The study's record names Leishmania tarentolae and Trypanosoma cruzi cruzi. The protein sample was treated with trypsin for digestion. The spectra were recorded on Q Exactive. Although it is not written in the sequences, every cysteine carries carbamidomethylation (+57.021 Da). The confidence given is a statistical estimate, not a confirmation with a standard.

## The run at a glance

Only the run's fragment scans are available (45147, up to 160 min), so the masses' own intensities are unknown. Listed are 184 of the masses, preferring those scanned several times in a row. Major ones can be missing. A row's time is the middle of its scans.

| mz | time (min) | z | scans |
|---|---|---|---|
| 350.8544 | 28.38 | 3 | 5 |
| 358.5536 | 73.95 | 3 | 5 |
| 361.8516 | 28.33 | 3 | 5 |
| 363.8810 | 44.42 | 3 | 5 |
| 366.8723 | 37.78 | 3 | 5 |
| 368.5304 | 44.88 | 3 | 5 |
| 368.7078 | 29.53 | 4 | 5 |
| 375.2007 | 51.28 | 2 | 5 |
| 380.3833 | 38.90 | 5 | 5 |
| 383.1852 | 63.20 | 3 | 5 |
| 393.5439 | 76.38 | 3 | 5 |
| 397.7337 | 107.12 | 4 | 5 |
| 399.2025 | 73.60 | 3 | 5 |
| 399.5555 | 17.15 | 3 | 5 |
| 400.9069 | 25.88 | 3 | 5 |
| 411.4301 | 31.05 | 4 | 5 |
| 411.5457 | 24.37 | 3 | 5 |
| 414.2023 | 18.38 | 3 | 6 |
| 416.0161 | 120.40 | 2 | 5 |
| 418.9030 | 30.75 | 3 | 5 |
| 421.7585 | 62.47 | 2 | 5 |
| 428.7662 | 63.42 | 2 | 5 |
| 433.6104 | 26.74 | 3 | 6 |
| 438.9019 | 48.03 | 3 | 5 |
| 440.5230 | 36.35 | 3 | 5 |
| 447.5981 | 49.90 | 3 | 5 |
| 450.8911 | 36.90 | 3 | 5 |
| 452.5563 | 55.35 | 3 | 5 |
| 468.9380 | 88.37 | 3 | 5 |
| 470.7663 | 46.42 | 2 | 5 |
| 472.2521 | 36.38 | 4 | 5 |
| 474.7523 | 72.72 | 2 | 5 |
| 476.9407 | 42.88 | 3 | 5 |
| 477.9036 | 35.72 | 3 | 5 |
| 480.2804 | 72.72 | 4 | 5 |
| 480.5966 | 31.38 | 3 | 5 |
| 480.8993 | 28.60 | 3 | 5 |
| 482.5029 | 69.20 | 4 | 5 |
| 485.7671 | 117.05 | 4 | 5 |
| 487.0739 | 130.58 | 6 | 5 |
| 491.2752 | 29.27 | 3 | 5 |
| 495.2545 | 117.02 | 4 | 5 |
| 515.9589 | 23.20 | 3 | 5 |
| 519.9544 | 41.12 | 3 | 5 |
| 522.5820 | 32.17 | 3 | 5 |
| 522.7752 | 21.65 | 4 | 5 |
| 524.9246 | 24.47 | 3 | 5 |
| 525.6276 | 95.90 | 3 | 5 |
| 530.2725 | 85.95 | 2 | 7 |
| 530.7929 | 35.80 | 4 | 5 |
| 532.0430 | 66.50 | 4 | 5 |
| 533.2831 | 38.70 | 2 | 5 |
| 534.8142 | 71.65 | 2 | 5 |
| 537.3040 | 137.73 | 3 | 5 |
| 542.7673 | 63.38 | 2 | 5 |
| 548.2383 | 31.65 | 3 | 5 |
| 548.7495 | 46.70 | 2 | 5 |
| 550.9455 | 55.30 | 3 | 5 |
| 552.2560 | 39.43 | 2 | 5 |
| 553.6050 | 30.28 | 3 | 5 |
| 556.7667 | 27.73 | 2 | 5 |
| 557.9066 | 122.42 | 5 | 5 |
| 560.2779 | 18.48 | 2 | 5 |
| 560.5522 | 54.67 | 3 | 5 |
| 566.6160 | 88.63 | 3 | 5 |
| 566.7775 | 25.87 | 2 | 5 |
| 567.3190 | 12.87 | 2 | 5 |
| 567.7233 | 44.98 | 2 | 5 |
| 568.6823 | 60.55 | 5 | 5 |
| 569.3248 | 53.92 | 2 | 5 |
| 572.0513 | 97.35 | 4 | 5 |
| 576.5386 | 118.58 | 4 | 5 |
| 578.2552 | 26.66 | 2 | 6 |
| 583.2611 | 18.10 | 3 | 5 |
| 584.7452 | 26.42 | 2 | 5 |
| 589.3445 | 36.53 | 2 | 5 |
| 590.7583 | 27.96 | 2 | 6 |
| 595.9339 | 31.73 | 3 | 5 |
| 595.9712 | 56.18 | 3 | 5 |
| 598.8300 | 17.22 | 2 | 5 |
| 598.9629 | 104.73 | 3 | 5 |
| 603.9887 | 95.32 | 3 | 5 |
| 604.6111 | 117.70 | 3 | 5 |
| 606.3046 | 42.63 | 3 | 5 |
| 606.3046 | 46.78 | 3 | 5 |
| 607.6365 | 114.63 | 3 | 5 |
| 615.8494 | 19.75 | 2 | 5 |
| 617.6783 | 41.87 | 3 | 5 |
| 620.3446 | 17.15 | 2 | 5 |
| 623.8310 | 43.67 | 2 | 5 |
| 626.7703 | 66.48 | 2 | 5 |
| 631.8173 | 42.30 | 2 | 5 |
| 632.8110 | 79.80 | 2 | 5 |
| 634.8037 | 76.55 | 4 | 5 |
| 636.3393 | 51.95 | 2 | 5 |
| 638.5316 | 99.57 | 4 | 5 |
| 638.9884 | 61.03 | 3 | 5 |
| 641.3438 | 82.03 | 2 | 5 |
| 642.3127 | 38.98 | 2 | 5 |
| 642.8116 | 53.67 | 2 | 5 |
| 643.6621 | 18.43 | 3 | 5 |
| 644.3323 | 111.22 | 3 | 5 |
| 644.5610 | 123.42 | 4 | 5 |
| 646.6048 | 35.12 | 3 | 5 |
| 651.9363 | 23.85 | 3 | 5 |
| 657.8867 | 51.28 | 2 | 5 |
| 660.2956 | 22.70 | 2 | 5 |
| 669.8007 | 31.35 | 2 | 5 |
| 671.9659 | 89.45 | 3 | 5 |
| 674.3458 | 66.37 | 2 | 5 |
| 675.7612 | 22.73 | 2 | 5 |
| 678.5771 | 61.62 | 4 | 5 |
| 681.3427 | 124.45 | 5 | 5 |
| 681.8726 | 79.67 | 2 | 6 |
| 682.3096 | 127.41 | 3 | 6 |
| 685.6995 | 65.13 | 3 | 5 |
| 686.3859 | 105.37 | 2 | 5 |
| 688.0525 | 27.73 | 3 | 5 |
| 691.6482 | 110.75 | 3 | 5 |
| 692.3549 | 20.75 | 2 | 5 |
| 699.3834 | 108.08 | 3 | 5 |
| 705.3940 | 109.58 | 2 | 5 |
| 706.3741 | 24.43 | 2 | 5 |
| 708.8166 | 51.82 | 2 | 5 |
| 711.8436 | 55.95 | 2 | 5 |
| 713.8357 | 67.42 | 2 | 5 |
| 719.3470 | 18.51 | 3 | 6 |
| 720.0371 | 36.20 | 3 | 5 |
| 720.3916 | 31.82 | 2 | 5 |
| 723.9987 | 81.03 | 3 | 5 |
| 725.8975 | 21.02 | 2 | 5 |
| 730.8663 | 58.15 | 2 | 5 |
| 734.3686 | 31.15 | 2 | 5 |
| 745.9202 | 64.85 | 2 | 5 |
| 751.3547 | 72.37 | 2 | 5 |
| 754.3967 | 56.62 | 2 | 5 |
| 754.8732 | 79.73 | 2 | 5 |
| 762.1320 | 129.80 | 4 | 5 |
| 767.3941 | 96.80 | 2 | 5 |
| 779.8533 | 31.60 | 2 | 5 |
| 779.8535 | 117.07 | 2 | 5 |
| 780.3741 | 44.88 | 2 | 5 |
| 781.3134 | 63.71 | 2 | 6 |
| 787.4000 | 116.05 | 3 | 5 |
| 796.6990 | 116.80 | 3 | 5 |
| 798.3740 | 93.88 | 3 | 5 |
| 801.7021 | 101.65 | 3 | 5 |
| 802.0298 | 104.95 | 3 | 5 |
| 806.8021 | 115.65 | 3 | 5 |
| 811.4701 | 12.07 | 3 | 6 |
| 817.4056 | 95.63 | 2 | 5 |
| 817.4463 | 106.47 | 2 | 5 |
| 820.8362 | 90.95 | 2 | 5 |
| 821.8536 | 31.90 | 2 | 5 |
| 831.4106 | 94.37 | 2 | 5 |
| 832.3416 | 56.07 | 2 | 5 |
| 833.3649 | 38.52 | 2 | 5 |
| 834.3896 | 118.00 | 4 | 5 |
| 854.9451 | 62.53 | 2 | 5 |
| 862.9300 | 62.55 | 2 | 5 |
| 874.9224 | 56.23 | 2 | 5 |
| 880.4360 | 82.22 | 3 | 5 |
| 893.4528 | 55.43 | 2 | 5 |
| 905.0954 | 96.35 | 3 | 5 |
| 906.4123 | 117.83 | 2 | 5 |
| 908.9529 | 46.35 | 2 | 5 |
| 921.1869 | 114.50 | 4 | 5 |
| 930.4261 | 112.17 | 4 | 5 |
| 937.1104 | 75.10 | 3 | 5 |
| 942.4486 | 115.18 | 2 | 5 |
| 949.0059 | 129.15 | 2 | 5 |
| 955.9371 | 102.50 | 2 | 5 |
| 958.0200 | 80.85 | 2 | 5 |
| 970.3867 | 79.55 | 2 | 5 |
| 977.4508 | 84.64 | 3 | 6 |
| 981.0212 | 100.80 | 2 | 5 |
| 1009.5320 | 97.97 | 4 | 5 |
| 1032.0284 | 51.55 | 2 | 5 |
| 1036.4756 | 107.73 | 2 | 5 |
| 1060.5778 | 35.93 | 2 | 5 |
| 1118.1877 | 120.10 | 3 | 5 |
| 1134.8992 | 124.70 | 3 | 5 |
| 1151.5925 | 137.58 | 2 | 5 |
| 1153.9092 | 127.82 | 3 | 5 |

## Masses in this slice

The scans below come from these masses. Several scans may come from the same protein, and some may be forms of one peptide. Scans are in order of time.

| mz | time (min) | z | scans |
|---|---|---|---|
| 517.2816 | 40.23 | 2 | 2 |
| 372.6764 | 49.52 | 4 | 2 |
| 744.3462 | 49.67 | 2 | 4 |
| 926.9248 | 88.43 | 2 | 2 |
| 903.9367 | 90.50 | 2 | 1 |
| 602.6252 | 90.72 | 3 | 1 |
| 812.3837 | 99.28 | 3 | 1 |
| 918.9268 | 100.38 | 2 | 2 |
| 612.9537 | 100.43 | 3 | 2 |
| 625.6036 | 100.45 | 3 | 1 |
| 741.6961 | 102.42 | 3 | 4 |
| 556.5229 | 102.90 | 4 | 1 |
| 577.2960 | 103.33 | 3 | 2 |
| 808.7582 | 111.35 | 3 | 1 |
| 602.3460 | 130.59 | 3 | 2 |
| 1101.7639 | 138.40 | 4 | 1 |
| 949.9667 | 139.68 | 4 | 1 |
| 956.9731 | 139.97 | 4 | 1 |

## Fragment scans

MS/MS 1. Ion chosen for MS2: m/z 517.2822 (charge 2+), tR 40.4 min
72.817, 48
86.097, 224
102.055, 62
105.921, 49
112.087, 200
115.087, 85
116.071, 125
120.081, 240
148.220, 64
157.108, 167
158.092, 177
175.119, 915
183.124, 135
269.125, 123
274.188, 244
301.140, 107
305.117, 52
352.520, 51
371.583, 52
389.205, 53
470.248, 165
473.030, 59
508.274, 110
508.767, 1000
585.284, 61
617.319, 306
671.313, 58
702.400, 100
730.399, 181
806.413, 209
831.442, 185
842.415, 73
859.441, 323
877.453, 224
Interpreted peaks:
508.767,prec-NH3++
175.119,y1
859.441,b7
617.319,b5
120.081,imm F
877.453,y7
86.097,imm L/I
806.413,y6
112.087,imm R-NH3
831.442,a7
730.399,b6
158.092,y1-NH3
157.108,y1-H2O
470.248,b4
508.274,prec-H2O++
702.400,a6
842.415,b7-NH3
102.055,imm E
Call: RANQFLER (99%)
Source protein: Mitochondrial RNA binding protein 1 (C3747_69g186, A0A2V2WP55, Trypanosoma cruzi)

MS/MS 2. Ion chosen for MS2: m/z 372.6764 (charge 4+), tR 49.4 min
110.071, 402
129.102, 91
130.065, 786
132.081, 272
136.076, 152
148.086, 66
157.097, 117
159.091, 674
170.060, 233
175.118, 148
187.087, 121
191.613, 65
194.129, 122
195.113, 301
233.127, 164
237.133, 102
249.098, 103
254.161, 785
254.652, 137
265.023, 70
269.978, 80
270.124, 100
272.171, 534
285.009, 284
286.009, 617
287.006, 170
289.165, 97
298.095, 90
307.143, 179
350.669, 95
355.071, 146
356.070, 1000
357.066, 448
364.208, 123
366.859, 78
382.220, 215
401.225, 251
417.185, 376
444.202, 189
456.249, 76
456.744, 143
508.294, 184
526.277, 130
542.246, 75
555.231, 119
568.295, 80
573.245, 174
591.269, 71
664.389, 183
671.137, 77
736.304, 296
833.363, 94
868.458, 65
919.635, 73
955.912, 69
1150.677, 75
Interpreted peaks:
254.161,b2
159.091,imm W
110.071,imm H
417.185,y6++
736.304,y5
382.220,b3
444.202,y3
307.143,y2
573.245,y4
136.076,imm Y
364.208,b3-H2O
555.231,y4-H2O
237.133,b2-NH3
833.363,y6
129.102,y1-H2O
568.295,b4
591.269,b9++
191.613,b3++
Call: RPQWSPYEHCK (99%)
Source protein: Mitochondrial RNA binding protein 1 (C3747_69g186, A0A2V2WP55, Trypanosoma cruzi)

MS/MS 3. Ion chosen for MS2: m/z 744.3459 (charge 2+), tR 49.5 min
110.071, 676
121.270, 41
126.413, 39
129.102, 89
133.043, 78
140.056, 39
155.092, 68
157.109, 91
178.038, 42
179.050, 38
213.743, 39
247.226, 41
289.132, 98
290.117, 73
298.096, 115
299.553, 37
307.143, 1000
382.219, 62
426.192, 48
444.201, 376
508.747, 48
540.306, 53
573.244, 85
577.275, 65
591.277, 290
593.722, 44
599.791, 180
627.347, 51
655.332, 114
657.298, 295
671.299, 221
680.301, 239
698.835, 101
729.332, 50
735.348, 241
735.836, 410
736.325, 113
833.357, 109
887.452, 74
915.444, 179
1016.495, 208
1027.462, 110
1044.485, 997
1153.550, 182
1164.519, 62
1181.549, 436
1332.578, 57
Same neutral mass as scan 2, at another charge and at about the same time. The peaks in common include that scan's b3, b9++, y2, y3, y4 and y6.
Interpreted peaks:
307.143,y2
1044.485,b8
110.071,imm H
1181.549,b9
735.836,prec-NH3++
444.201,y3
591.277,b9++
735.348,prec-H2O++
671.299,b10++
1016.495,a8
1153.550,a9
915.444,b7
298.096,internal HC
655.332,b5
1027.462,b8-NH3
833.357,y6
289.132,y2-H2O
129.102,y1-H2O
573.244,y4
133.043,imm C(cam)
887.452,a7
290.117,y2-NH3
1164.519,b9-NH3
382.219,b3
426.192,y3-H2O
Call: RPQWSPYEHCK (99%)
Source protein: Mitochondrial RNA binding protein 1 (C3747_69g186, A0A2V2WP55, Trypanosoma cruzi)

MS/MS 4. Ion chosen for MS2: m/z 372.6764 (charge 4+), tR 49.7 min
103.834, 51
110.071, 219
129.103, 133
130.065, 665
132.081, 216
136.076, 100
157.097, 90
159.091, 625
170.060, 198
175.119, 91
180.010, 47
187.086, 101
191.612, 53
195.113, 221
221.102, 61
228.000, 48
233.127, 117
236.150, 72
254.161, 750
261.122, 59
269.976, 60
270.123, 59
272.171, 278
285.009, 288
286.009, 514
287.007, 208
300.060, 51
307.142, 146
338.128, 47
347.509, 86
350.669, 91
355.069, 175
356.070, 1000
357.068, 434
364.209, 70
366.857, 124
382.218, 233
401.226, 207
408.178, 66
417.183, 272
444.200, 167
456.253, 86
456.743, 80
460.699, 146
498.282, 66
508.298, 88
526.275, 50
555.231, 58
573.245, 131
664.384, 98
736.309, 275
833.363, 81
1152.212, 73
The same precursor as scan 2 and at about the same time. Shared peaks include scan 2's b3, b3++, y2, y3, y4, y5, y6 and y6++.
Interpreted peaks:
254.161,b2
159.091,imm W
736.309,y5
417.183,y6++
382.218,b3
110.071,imm H
444.200,y3
307.142,y2
460.699,y7++
129.103,y1-H2O
573.245,y4
136.076,imm Y
833.363,y6
236.150,b2-H2O
364.209,b3-H2O
408.178,y6-H2O++
555.231,y4-H2O
191.612,b3++
Call: RPQWSPYEHCK (99%)
Source protein: Mitochondrial RNA binding protein 1 (C3747_69g186, A0A2V2WP55, Trypanosoma cruzi)

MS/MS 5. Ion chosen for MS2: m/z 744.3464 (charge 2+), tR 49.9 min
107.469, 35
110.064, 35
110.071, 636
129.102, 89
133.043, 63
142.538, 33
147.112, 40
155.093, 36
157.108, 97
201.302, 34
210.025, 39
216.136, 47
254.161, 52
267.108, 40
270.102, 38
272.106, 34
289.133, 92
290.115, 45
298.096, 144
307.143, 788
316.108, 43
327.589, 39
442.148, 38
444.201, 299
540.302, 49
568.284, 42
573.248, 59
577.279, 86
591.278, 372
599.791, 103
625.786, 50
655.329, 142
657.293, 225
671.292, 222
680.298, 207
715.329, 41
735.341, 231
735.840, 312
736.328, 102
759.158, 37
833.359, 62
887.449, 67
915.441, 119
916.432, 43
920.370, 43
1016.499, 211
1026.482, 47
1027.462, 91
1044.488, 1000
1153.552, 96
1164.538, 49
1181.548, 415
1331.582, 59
Same precursor as scan 3 and at about the same time. Recurring here: that scan's b8, b9, b9++, b10++, y2, y3, y4 and y6.
Interpreted peaks:
1044.488,b8
307.143,y2
110.071,imm H
1181.548,b9
591.278,b9++
735.840,prec-H2O++ isotope
444.201,y3
735.341,prec-H2O++
657.293,y10-H2O++
671.292,b10++
1016.499,a8
298.096,internal HC
655.329,b5
915.441,b7
1153.552,a9
289.133,y2-H2O
1027.462,b8-NH3
129.102,y1-H2O
887.449,a7
133.043,imm C(cam)
833.359,y6
573.248,y4
1331.582,y10
254.161,b2
1026.482,b8-H2O
290.115,y2-NH3
147.112,y1
267.108,internal EH
270.102,internal HC-CO
Call: RPQWSPYEHCK (99%)
Source protein: Mitochondrial RNA binding protein 1 (C3747_69g186, A0A2V2WP55, Trypanosoma cruzi)

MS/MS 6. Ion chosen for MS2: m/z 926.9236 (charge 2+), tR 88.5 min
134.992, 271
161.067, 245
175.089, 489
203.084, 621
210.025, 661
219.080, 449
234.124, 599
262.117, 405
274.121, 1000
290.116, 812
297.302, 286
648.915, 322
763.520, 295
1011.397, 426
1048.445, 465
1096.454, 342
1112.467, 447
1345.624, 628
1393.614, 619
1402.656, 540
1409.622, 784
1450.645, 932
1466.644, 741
Interpreted peaks:
274.121,b3
1409.622,y12
1466.644,y13
1345.624,y12-CH4SO
203.084,b2
175.089,a2
1048.445,y9-CH4SO
1112.467,y9
1011.397,y8
Call: AMALGPSLTTEDEM[Oxidation]QSR (85%)
Source protein: Mitochondrial RNA binding protein 1 (C3747_69g186, A0A2V2WP55, Trypanosoma cruzi)

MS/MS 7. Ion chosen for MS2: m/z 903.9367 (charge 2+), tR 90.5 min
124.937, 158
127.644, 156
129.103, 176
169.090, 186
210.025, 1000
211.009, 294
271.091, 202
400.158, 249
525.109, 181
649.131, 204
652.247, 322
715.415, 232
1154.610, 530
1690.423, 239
Interpreted peaks:
1154.610,y10
652.247,b5
400.158,b3
715.415,y6
Call: HFDHDPNLDVVDLNR at M+1 (60%)
Source protein: Mitochondrial RNA binding protein 1 (C3747_69g186, A0A2V2WP55, Trypanosoma cruzi), if the peptide is right

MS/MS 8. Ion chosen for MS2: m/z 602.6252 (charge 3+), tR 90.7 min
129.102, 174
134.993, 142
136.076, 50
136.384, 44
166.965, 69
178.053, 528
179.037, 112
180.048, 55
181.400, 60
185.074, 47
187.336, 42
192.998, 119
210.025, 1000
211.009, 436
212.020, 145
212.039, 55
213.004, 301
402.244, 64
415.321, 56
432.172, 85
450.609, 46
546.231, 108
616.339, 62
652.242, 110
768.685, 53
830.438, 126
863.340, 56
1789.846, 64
Interpreted peaks:
830.438,y7
652.242,b5
546.231,b9++
432.172,b7++
402.244,y3
616.339,y5
863.340,b7
Call: HFDHDPNLDVVDLNR (90%)
Source protein: Mitochondrial RNA binding protein 1 (C3747_69g186, A0A2V2WP55, Trypanosoma cruzi)

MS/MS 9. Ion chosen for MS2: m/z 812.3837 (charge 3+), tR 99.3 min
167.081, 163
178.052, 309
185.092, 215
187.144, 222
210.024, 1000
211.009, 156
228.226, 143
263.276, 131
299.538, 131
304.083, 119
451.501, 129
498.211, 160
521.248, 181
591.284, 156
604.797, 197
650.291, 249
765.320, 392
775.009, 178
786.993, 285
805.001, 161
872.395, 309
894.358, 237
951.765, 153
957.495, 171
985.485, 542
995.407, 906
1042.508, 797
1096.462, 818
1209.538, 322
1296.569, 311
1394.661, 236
Interpreted peaks:
995.407,y8
1096.462,y9
1042.508,b11
985.485,b10
765.320,y6
1209.538,y10
1296.569,y11
872.395,b9
650.291,y5
894.358,y7
185.092,internal PS
604.797,b13-H2O++
521.248,y4
957.495,a10
167.081,internal PS-H2O
498.211,y8++
Call: VGNN[Deamidated]GRAMALGPSLTTEDEMQSR (75%); else VGN[Deamidated]NGRAMALGPSLTTEDEMQSR (20%)
Localization is not certain.
Source protein: Mitochondrial RNA binding protein 1 (C3747_69g186, A0A2V2WP55, Trypanosoma cruzi)

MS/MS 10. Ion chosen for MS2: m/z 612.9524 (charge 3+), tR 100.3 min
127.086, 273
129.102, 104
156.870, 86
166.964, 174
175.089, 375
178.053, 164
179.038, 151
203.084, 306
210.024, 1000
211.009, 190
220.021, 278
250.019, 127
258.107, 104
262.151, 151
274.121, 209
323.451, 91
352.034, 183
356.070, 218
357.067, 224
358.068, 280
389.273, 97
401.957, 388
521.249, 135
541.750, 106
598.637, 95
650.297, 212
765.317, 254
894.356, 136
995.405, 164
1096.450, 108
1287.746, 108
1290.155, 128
Against scan 6, this peptide measures about 16.00 Da lighter. Recurring here: scan 6's b2 and b3. Shifted by that mass: scan 6's y8 to 995.405, y9 to 1096.450.
Interpreted peaks:
175.089,a2
203.084,b2
765.317,y6
650.297,y5
274.121,b3
995.405,y8
262.151,y2
894.356,y7
521.249,y4
1096.450,y9
Call: AMALGPSLTTEDEMQSR (99%)
Source protein: Mitochondrial RNA binding protein 1 (C3747_69g186, A0A2V2WP55, Trypanosoma cruzi)

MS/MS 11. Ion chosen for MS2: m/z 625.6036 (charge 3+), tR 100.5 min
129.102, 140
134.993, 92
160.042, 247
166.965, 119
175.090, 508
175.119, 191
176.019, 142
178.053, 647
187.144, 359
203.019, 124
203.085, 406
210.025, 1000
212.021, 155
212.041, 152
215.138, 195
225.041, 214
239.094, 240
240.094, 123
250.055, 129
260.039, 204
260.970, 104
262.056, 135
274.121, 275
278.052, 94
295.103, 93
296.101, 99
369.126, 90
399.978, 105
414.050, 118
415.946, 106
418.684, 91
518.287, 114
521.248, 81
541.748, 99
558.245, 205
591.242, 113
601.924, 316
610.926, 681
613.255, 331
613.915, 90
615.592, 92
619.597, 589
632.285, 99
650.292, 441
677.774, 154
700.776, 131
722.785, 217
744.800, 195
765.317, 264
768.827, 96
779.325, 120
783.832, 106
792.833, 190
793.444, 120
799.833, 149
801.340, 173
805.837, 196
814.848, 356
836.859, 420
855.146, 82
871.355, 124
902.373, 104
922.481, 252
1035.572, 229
Against scan 10, this peptide measures about 37.95 Da heavier. Recurring here: that scan's b2, b3, y4, y5 and y6.
Interpreted peaks:
619.597,prec-H2O+++
175.090,a2
650.292,y5
836.859,y15++
203.085,b2
601.924,y16+++
274.121,b3
765.317,y6
558.245,y15+++
744.800,y13++
175.119,y1
792.833,y14-NH3++
801.340,y14++
902.373,y16++
632.285,y5-H2O
521.248,y4
Call: AMALGPSLTTEDEMQSR, carrying a calcium ion in place of two protons (+37.947 Da) at an undetermined site (90%)
Source protein: Mitochondrial RNA binding protein 1 (C3747_69g186, A0A2V2WP55, Trypanosoma cruzi)

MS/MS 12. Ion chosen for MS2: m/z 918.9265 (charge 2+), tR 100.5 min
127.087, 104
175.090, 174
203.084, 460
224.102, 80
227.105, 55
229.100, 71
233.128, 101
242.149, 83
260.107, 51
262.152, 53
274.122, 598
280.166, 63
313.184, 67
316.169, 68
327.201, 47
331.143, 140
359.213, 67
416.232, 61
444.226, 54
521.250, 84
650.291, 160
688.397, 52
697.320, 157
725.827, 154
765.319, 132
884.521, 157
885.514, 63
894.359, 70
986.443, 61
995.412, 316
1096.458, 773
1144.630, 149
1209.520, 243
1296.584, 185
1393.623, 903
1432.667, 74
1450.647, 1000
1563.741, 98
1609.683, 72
Same neutral mass as scan 10, at another charge and at about the same time. Recurring here: that scan's b3, y2, y4, y5, y6, y7, y8 and y9.
Interpreted peaks:
1450.647,y13
1393.623,y12
1096.458,y9
274.122,b3
203.084,b2
995.412,y8
1296.584,y11
175.090,a2
650.291,y5
697.320,y12++
725.827,y13++
765.319,y6
1563.741,y14
521.250,y4
242.149,internal ALG
894.359,y7
316.169,internal MAL
416.232,a5
444.226,b5
262.152,y2
260.107,internal MQ
Call: AMALGPSLTTEDEMQSR (99%)
Source protein: Mitochondrial RNA binding protein 1 (C3747_69g186, A0A2V2WP55, Trypanosoma cruzi)

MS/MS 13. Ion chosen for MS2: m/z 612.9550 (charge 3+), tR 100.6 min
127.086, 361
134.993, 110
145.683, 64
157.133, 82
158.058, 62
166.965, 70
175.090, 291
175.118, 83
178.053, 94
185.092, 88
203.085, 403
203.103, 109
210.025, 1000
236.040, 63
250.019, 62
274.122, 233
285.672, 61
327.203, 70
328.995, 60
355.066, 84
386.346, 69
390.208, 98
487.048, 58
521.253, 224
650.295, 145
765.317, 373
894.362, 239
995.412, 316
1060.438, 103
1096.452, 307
The same neutral mass as scan 12, in a different charge state and at about the same time. Shared peaks include scan 12's b2, b3, y4, y5, y6, y7, y8 and y9.
Interpreted peaks:
203.085,b2
765.317,y6
995.412,y8
1096.452,y9
175.090,a2
894.362,y7
274.122,b3
521.253,y4
650.295,y5
203.103,internal TT
390.208,y3
185.092,internal PS
175.118,y1
Call: AMALGPSLTTEDEMQSR (99%)
Source protein: Mitochondrial RNA binding protein 1 (C3747_69g186, A0A2V2WP55, Trypanosoma cruzi)

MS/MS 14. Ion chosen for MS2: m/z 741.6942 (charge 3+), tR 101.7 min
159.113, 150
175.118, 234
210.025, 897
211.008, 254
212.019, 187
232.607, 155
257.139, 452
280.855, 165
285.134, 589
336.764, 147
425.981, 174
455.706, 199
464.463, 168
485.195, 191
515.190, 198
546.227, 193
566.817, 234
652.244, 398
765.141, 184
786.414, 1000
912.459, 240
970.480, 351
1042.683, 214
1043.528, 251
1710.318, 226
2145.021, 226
Interpreted peaks:
786.414,y13++
285.134,b2
257.139,a2
652.244,b5
912.459,y15++
566.817,y9++
175.118,y1
515.190,internal FDHD
546.227,b9++
Call: HFDHDPNLDVVDLNRFNR (90%)
Source protein: Mitochondrial RNA binding protein 1 (C3747_69g186, A0A2V2WP55, Trypanosoma cruzi)

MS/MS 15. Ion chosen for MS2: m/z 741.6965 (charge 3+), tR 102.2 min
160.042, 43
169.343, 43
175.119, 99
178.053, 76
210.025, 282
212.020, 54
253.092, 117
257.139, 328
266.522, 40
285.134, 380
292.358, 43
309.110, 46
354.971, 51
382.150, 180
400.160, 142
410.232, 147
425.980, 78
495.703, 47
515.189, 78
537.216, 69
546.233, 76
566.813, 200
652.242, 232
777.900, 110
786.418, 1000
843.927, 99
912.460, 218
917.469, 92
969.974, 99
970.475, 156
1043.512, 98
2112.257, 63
Same precursor as scan 14. Shared peaks include scan 14's b2, b5, b9++, y1, y9++, y13++ and y15++.
Interpreted peaks:
786.418,y13++
285.134,b2
257.139,a2
652.242,b5
912.460,y15++
566.813,y9++
382.150,b3-H2O
970.475,y16++ isotope
410.232,y6++
400.160,b3
253.092,internal DH
777.900,y13-NH3++
843.927,y14++
175.119,y1
969.974,y16++
1043.512,y17++
917.469,y7-NH3
515.189,internal FDHD
546.233,b9++
537.216,b4
Call: HFDHDPNLDVVDLNRFNR (90%)
Source protein: Mitochondrial RNA binding protein 1 (C3747_69g186, A0A2V2WP55, Trypanosoma cruzi)

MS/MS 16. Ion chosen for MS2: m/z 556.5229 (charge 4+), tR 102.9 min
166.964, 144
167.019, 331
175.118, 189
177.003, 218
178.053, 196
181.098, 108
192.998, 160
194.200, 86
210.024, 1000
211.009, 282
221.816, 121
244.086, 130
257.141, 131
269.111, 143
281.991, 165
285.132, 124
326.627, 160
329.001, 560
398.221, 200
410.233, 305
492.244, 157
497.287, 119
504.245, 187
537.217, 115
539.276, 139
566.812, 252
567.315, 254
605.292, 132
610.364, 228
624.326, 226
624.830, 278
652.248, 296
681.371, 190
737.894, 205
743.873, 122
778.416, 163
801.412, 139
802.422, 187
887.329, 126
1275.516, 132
Same neutral mass as scan 14, at another charge. Shared peaks include scan 14's b2, b5, y1 and y9++.
Interpreted peaks:
410.233,y6++
652.248,b5
624.830,y10++ isotope
567.315,y9++ isotope
566.812,y9++
624.326,y10++
737.894,y12++
175.118,y1
802.422,y6-NH3
326.627,b5++
269.111,b4++
257.141,a2
285.132,b2
537.217,b4
Call: HFDHDPNLDVVDLNRFNR (90%)
Source protein: Mitochondrial RNA binding protein 1 (C3747_69g186, A0A2V2WP55, Trypanosoma cruzi)
Another precursor seems to contribute: LFHVIPGTPVTPMEK [z=3] - b4 497.287, y4 504.245, y5 605.292, y7 801.412

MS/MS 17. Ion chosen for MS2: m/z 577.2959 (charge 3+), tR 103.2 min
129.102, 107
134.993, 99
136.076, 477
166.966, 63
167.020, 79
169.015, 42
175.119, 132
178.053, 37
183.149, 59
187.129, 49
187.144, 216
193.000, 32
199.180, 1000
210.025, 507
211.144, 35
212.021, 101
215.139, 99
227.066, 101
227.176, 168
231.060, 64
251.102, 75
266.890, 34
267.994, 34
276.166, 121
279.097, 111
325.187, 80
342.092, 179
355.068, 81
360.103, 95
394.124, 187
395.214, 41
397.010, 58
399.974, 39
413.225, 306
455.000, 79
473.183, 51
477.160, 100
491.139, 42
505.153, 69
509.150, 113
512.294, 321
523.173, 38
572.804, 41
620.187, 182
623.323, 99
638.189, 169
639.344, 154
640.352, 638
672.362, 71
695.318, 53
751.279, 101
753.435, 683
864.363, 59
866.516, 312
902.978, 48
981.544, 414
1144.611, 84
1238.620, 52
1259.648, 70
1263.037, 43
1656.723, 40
Interpreted peaks:
199.180,a2
753.435,y6
640.352,y5
136.076,imm Y
981.544,y8
512.294,y4
866.516,y7
413.225,y3
394.124,internal DDY
342.092,internal EDD-H2O
227.176,b2
175.119,y1
276.166,y2
509.150,internal DDYD
279.097,internal DY
623.323,y5-NH3
360.103,internal EDD
1144.611,y9
251.102,internal DY-CO
1259.648,y10
231.060,internal DD
864.363,b7
395.214,y3-H2O
572.804,y9++
Call: LIEDDYDIIQVHTR (99%)
Source protein: Mitochondrial RNA binding protein 1 (C3747_69g186, A0A2V2WP55, Trypanosoma cruzi)

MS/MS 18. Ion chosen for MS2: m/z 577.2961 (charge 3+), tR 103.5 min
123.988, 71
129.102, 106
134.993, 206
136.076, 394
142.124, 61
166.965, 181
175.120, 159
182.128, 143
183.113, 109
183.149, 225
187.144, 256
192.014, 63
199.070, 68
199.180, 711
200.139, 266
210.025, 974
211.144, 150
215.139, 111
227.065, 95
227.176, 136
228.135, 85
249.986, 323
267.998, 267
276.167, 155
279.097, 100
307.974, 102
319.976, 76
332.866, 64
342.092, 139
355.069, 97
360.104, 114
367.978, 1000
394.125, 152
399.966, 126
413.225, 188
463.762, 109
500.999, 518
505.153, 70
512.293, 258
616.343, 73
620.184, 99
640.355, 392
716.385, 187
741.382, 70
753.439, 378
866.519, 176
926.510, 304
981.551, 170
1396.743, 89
Same precursor as scan 17 and at about the same time. Shared peaks include that scan's y1, y2, y3, y4, y5, y6, y7 and y8.
Interpreted peaks:
199.180,a2
136.076,imm Y
640.355,y5
753.439,y6
512.293,y4
413.225,y3
866.519,y7
981.551,y8
175.120,y1
276.167,y2
394.125,internal DDY
342.092,internal EDD-H2O
227.176,b2
360.104,internal EDD
Call: LIEDDYDIIQVHTR (99%)
Source protein: Mitochondrial RNA binding protein 1 (C3747_69g186, A0A2V2WP55, Trypanosoma cruzi)

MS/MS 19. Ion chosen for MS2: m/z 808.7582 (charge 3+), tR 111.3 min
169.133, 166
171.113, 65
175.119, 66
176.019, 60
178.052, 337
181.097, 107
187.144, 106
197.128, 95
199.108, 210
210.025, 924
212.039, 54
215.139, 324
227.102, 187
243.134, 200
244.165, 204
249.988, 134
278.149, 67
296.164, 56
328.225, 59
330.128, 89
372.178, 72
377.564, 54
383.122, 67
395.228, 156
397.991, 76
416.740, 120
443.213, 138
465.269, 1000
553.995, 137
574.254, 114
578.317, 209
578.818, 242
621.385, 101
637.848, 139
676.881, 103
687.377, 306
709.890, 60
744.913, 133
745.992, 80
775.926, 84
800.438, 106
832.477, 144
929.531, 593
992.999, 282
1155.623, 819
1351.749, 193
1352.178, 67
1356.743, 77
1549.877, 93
Interpreted peaks:
465.269,y8++
1155.623,y10
929.531,y8
215.139,a2
578.818,y10++ isotope
199.108,internal TP
578.317,y10++
243.134,b2
1351.749,y12
227.102,internal PE
169.133,internal PV-CO
395.228,internal PTPV
832.477,y7
443.213,b4
416.740,y7++
574.254,b5
181.097,internal TP-H2O
621.385,y5
197.128,internal PV
330.128,internal EEA
372.178,b3
175.119,y1
171.113,internal TP-CO
Call: LEEAMLSTPTPVPEPPNPHLVR (99%)
Source protein: Mitochondrial RNA binding protein 1 (C3747_69g186, A0A2V2WP55, Trypanosoma cruzi)

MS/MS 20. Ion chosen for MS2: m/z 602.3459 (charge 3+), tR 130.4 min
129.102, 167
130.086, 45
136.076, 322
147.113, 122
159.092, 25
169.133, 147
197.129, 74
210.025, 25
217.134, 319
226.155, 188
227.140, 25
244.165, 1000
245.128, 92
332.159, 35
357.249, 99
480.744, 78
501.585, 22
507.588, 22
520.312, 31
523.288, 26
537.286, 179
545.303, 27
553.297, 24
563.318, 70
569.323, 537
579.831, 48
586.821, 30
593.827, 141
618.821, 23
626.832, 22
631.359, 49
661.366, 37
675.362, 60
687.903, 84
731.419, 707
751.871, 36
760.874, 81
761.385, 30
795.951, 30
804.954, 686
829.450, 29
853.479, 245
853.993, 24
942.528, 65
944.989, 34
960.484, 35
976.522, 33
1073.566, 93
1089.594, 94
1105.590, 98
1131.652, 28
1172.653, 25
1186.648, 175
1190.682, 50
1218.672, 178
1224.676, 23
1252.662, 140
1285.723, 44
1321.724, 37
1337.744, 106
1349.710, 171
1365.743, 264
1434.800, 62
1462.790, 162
Interpreted peaks:
244.165,y2
731.419,y12++
804.954,y13++
569.323,y14+++
136.076,imm Y
217.134,internal PF-CO
853.479,y14++
226.155,y2-H2O
129.102,y1-H2O
169.133,a2
147.113,y1
357.249,y3
245.128,internal PF
687.903,y11++
197.129,b2
631.359,y10++
130.086,y1-NH3
1285.723,b11
332.159,internal PFS
520.312,y4
795.951,y13-H2O++
586.821,b10++
227.140,y2-NH3
Call: VPFSLTREELLYLPK (99%)
Source protein: Mitochondrial RNA binding protein 1 (C3747_69g186, A0A2V2WP55, Trypanosoma cruzi)

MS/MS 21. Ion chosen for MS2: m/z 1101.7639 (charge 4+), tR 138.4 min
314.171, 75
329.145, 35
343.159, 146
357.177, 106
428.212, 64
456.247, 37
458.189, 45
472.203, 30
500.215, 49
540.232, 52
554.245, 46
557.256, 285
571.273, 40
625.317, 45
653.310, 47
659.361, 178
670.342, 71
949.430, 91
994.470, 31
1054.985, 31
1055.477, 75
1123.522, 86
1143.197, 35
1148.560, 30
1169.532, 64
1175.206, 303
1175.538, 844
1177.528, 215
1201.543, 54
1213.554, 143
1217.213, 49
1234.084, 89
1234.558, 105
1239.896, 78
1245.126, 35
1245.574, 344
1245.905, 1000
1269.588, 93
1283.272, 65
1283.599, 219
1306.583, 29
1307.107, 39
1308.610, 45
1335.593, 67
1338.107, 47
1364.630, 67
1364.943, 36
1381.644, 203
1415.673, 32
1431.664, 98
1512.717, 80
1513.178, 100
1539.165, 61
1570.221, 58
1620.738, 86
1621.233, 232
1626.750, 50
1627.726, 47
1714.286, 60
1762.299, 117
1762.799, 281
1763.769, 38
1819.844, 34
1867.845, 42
Interpreted peaks:
1245.905,y32+++ isotope
1175.538,y30+++ isotope
1245.574,y32+++
1175.206,y30+++
557.256,b5
1762.799,y30++ isotope
1621.233,y28++ isotope
1283.599,y33+++ isotope
1177.528,y20++
1381.644,y24++
659.361,y5
343.159,internal VNE
1762.299,y30++
357.177,internal NEL
1269.588,y22++
949.430,y16++
1234.084,y21++
1123.522,y9
1620.738,y28++
1512.717,y26++
314.171,b3
1055.477,y18++
670.342,b6
1335.593,y11
1283.272,y33+++
428.212,b4
1570.221,y27++
540.232,b5-NH3
1626.750,y14
500.215,internal PWTD
653.310,b6-NH3
1338.107,y23++
1867.845,y32++
456.247,internal VNEL
994.470,y8
Call: DVVNELPNPWTDYVSHALPFPDRDAGYPDEYGDIGQWR (99%)
Source protein: Mitochondrial RNA binding protein 1 (C3747_69g186, A0A2V2WP55, Trypanosoma cruzi)

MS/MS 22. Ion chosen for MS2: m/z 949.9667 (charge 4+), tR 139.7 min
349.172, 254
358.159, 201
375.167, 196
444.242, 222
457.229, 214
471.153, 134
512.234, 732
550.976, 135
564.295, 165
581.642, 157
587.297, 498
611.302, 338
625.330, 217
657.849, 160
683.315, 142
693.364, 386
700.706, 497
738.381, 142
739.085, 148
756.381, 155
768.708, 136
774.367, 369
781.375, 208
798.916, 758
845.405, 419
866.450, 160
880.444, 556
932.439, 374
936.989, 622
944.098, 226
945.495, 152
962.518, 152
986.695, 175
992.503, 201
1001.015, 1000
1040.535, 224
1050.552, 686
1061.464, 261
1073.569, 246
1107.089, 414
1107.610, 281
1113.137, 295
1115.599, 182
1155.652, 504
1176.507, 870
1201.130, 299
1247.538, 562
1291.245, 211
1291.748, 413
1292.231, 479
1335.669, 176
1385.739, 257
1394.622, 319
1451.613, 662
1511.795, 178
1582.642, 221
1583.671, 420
Interpreted peaks:
1001.015,b19++
1176.507,y10
798.916,b16++
512.234,y4
1050.552,b20++
1451.613,y13
936.989,b18++
1247.538,y11
880.444,b17++
587.297,b17+++
700.706,b20+++
845.405,y7
1107.089,b21++
693.364,b14++
932.439,y8
774.367,y6
611.302,y5
1394.622,y12
1201.130,b23++
1061.464,y9
1385.739,b14
349.172,y3
358.159,internal LED
992.503,b19-NH3++
375.167,internal PNY
657.849,b13++
756.381,b8
738.381,b8-H2O
Call: KAALEDGAKESLTAPNYLQVLMGFADESAYVYDSK at M+2 (99%)
Source protein: Mitochondrial RNA binding protein 1 (C3747_69g186, A0A2V2WP55, Trypanosoma cruzi)

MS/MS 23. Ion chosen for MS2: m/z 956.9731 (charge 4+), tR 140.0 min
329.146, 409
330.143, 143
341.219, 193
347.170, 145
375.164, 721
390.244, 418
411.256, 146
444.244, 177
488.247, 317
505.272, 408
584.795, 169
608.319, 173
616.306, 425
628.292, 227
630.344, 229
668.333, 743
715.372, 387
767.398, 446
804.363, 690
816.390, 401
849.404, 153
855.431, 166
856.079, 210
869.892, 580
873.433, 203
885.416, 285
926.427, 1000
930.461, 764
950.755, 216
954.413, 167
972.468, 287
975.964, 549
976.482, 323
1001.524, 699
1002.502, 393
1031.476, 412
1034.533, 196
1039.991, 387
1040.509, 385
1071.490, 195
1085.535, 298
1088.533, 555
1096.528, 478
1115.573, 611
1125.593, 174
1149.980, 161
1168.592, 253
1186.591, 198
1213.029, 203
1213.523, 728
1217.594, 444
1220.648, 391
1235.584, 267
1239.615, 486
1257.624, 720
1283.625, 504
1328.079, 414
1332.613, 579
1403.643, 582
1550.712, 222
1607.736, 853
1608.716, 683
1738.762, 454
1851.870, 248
Interpreted peaks:
926.427,y16++
1607.736,y14
930.461,y7
668.333,y5
375.164,internal PNY
1257.624,b13
1001.524,y8
804.363,y14++
1403.643,y12
869.892,y15++
1332.613,y11
1088.533,y9
975.964,y17++
1283.625,y22++
1239.615,b13-H2O
1096.528,y19++
1738.762,y15
767.398,y6
1217.594,y10
616.306,internal PNYLQ
390.244,y3
1031.476,y18-NH3++
505.272,y4
816.390,b16++
715.372,internal PNYLQV
1039.991,y18++
488.247,y4-NH3
1085.535,b11
972.468,b10
885.416,b9
1168.592,b12-H2O
1851.870,y16
628.292,b7
1550.712,y13
856.079,y22+++
1186.591,b12
1034.533,b20-NH3++
1071.490,y9-NH3
341.219,internal LQV
584.795,b12-H2O++
Call: AALEDGAKESLTAPNYLQVLMGFADESAYVYDSKR at M+2 (95%)
Source protein: Mitochondrial RNA binding protein 1 (C3747_69g186, A0A2V2WP55, Trypanosoma cruzi)

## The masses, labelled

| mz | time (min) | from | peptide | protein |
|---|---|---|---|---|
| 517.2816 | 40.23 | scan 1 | RANQFLER | Mitochondrial RNA binding protein 1 (A0A2V2WP55) |
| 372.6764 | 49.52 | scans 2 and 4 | RPQWSPYEHCK | Mitochondrial RNA binding protein 1 (A0A2V2WP55) |
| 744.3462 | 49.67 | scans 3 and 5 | RPQWSPYEHCK | Mitochondrial RNA binding protein 1 (A0A2V2WP55) |
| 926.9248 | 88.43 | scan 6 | AMALGPSLTTEDEM[Oxidation]QSR | Mitochondrial RNA binding protein 1 (A0A2V2WP55) |
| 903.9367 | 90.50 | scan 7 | HFDHDPNLDVVDLNR at M+1 (uncertain) | Mitochondrial RNA binding protein 1 (A0A2V2WP55), if the peptide is right |
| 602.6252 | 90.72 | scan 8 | HFDHDPNLDVVDLNR | Mitochondrial RNA binding protein 1 (A0A2V2WP55) |
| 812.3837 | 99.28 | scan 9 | VGNN[Deamidated]GRAMALGPSLTTEDEMQSR (site uncertain) | Mitochondrial RNA binding protein 1 (A0A2V2WP55) |
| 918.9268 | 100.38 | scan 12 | AMALGPSLTTEDEMQSR | Mitochondrial RNA binding protein 1 (A0A2V2WP55) |
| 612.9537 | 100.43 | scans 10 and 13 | AMALGPSLTTEDEMQSR | Mitochondrial RNA binding protein 1 (A0A2V2WP55) |
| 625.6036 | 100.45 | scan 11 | AMALGPSLTTEDEMQSR and a calcium ion in place of two protons (+37.947 Da), position not fixed by the fragments | Mitochondrial RNA binding protein 1 (A0A2V2WP55) |
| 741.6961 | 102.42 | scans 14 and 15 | HFDHDPNLDVVDLNRFNR | Mitochondrial RNA binding protein 1 (A0A2V2WP55) |
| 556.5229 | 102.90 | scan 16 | HFDHDPNLDVVDLNRFNR | Mitochondrial RNA binding protein 1 (A0A2V2WP55) |
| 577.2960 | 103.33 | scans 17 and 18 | LIEDDYDIIQVHTR | Mitochondrial RNA binding protein 1 (A0A2V2WP55) |
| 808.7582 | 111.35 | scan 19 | LEEAMLSTPTPVPEPPNPHLVR | Mitochondrial RNA binding protein 1 (A0A2V2WP55) |
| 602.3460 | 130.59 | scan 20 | VPFSLTREELLYLPK | Mitochondrial RNA binding protein 1 (A0A2V2WP55) |
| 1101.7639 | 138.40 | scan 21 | DVVNELPNPWTDYVSHALPFPDRDAGYPDEYGDIGQWR | Mitochondrial RNA binding protein 1 (A0A2V2WP55) |
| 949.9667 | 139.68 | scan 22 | KAALEDGAKESLTAPNYLQVLMGFADESAYVYDSK at M+2 | Mitochondrial RNA binding protein 1 (A0A2V2WP55) |
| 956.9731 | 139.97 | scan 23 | AALEDGAKESLTAPNYLQVLMGFADESAYVYDSKR at M+2 | Mitochondrial RNA binding protein 1 (A0A2V2WP55) |

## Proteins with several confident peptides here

- Scans 1, 2, 3, 4, 5, 6, 8, 9, 10, 11, 12, 13, 14, 15, 16, 17, 18, 19, 20, 21, 22 and 23: 12 peptides of Mitochondrial RNA binding protein 1 (C3747_69g186, A0A2V2WP55, Trypanosoma cruzi). These scans cover residues 255-269, 273-290, 318-350, 359-381, 479-522, 636-649 and 670-707 of its 810 residues. Scan 7 may belong here too.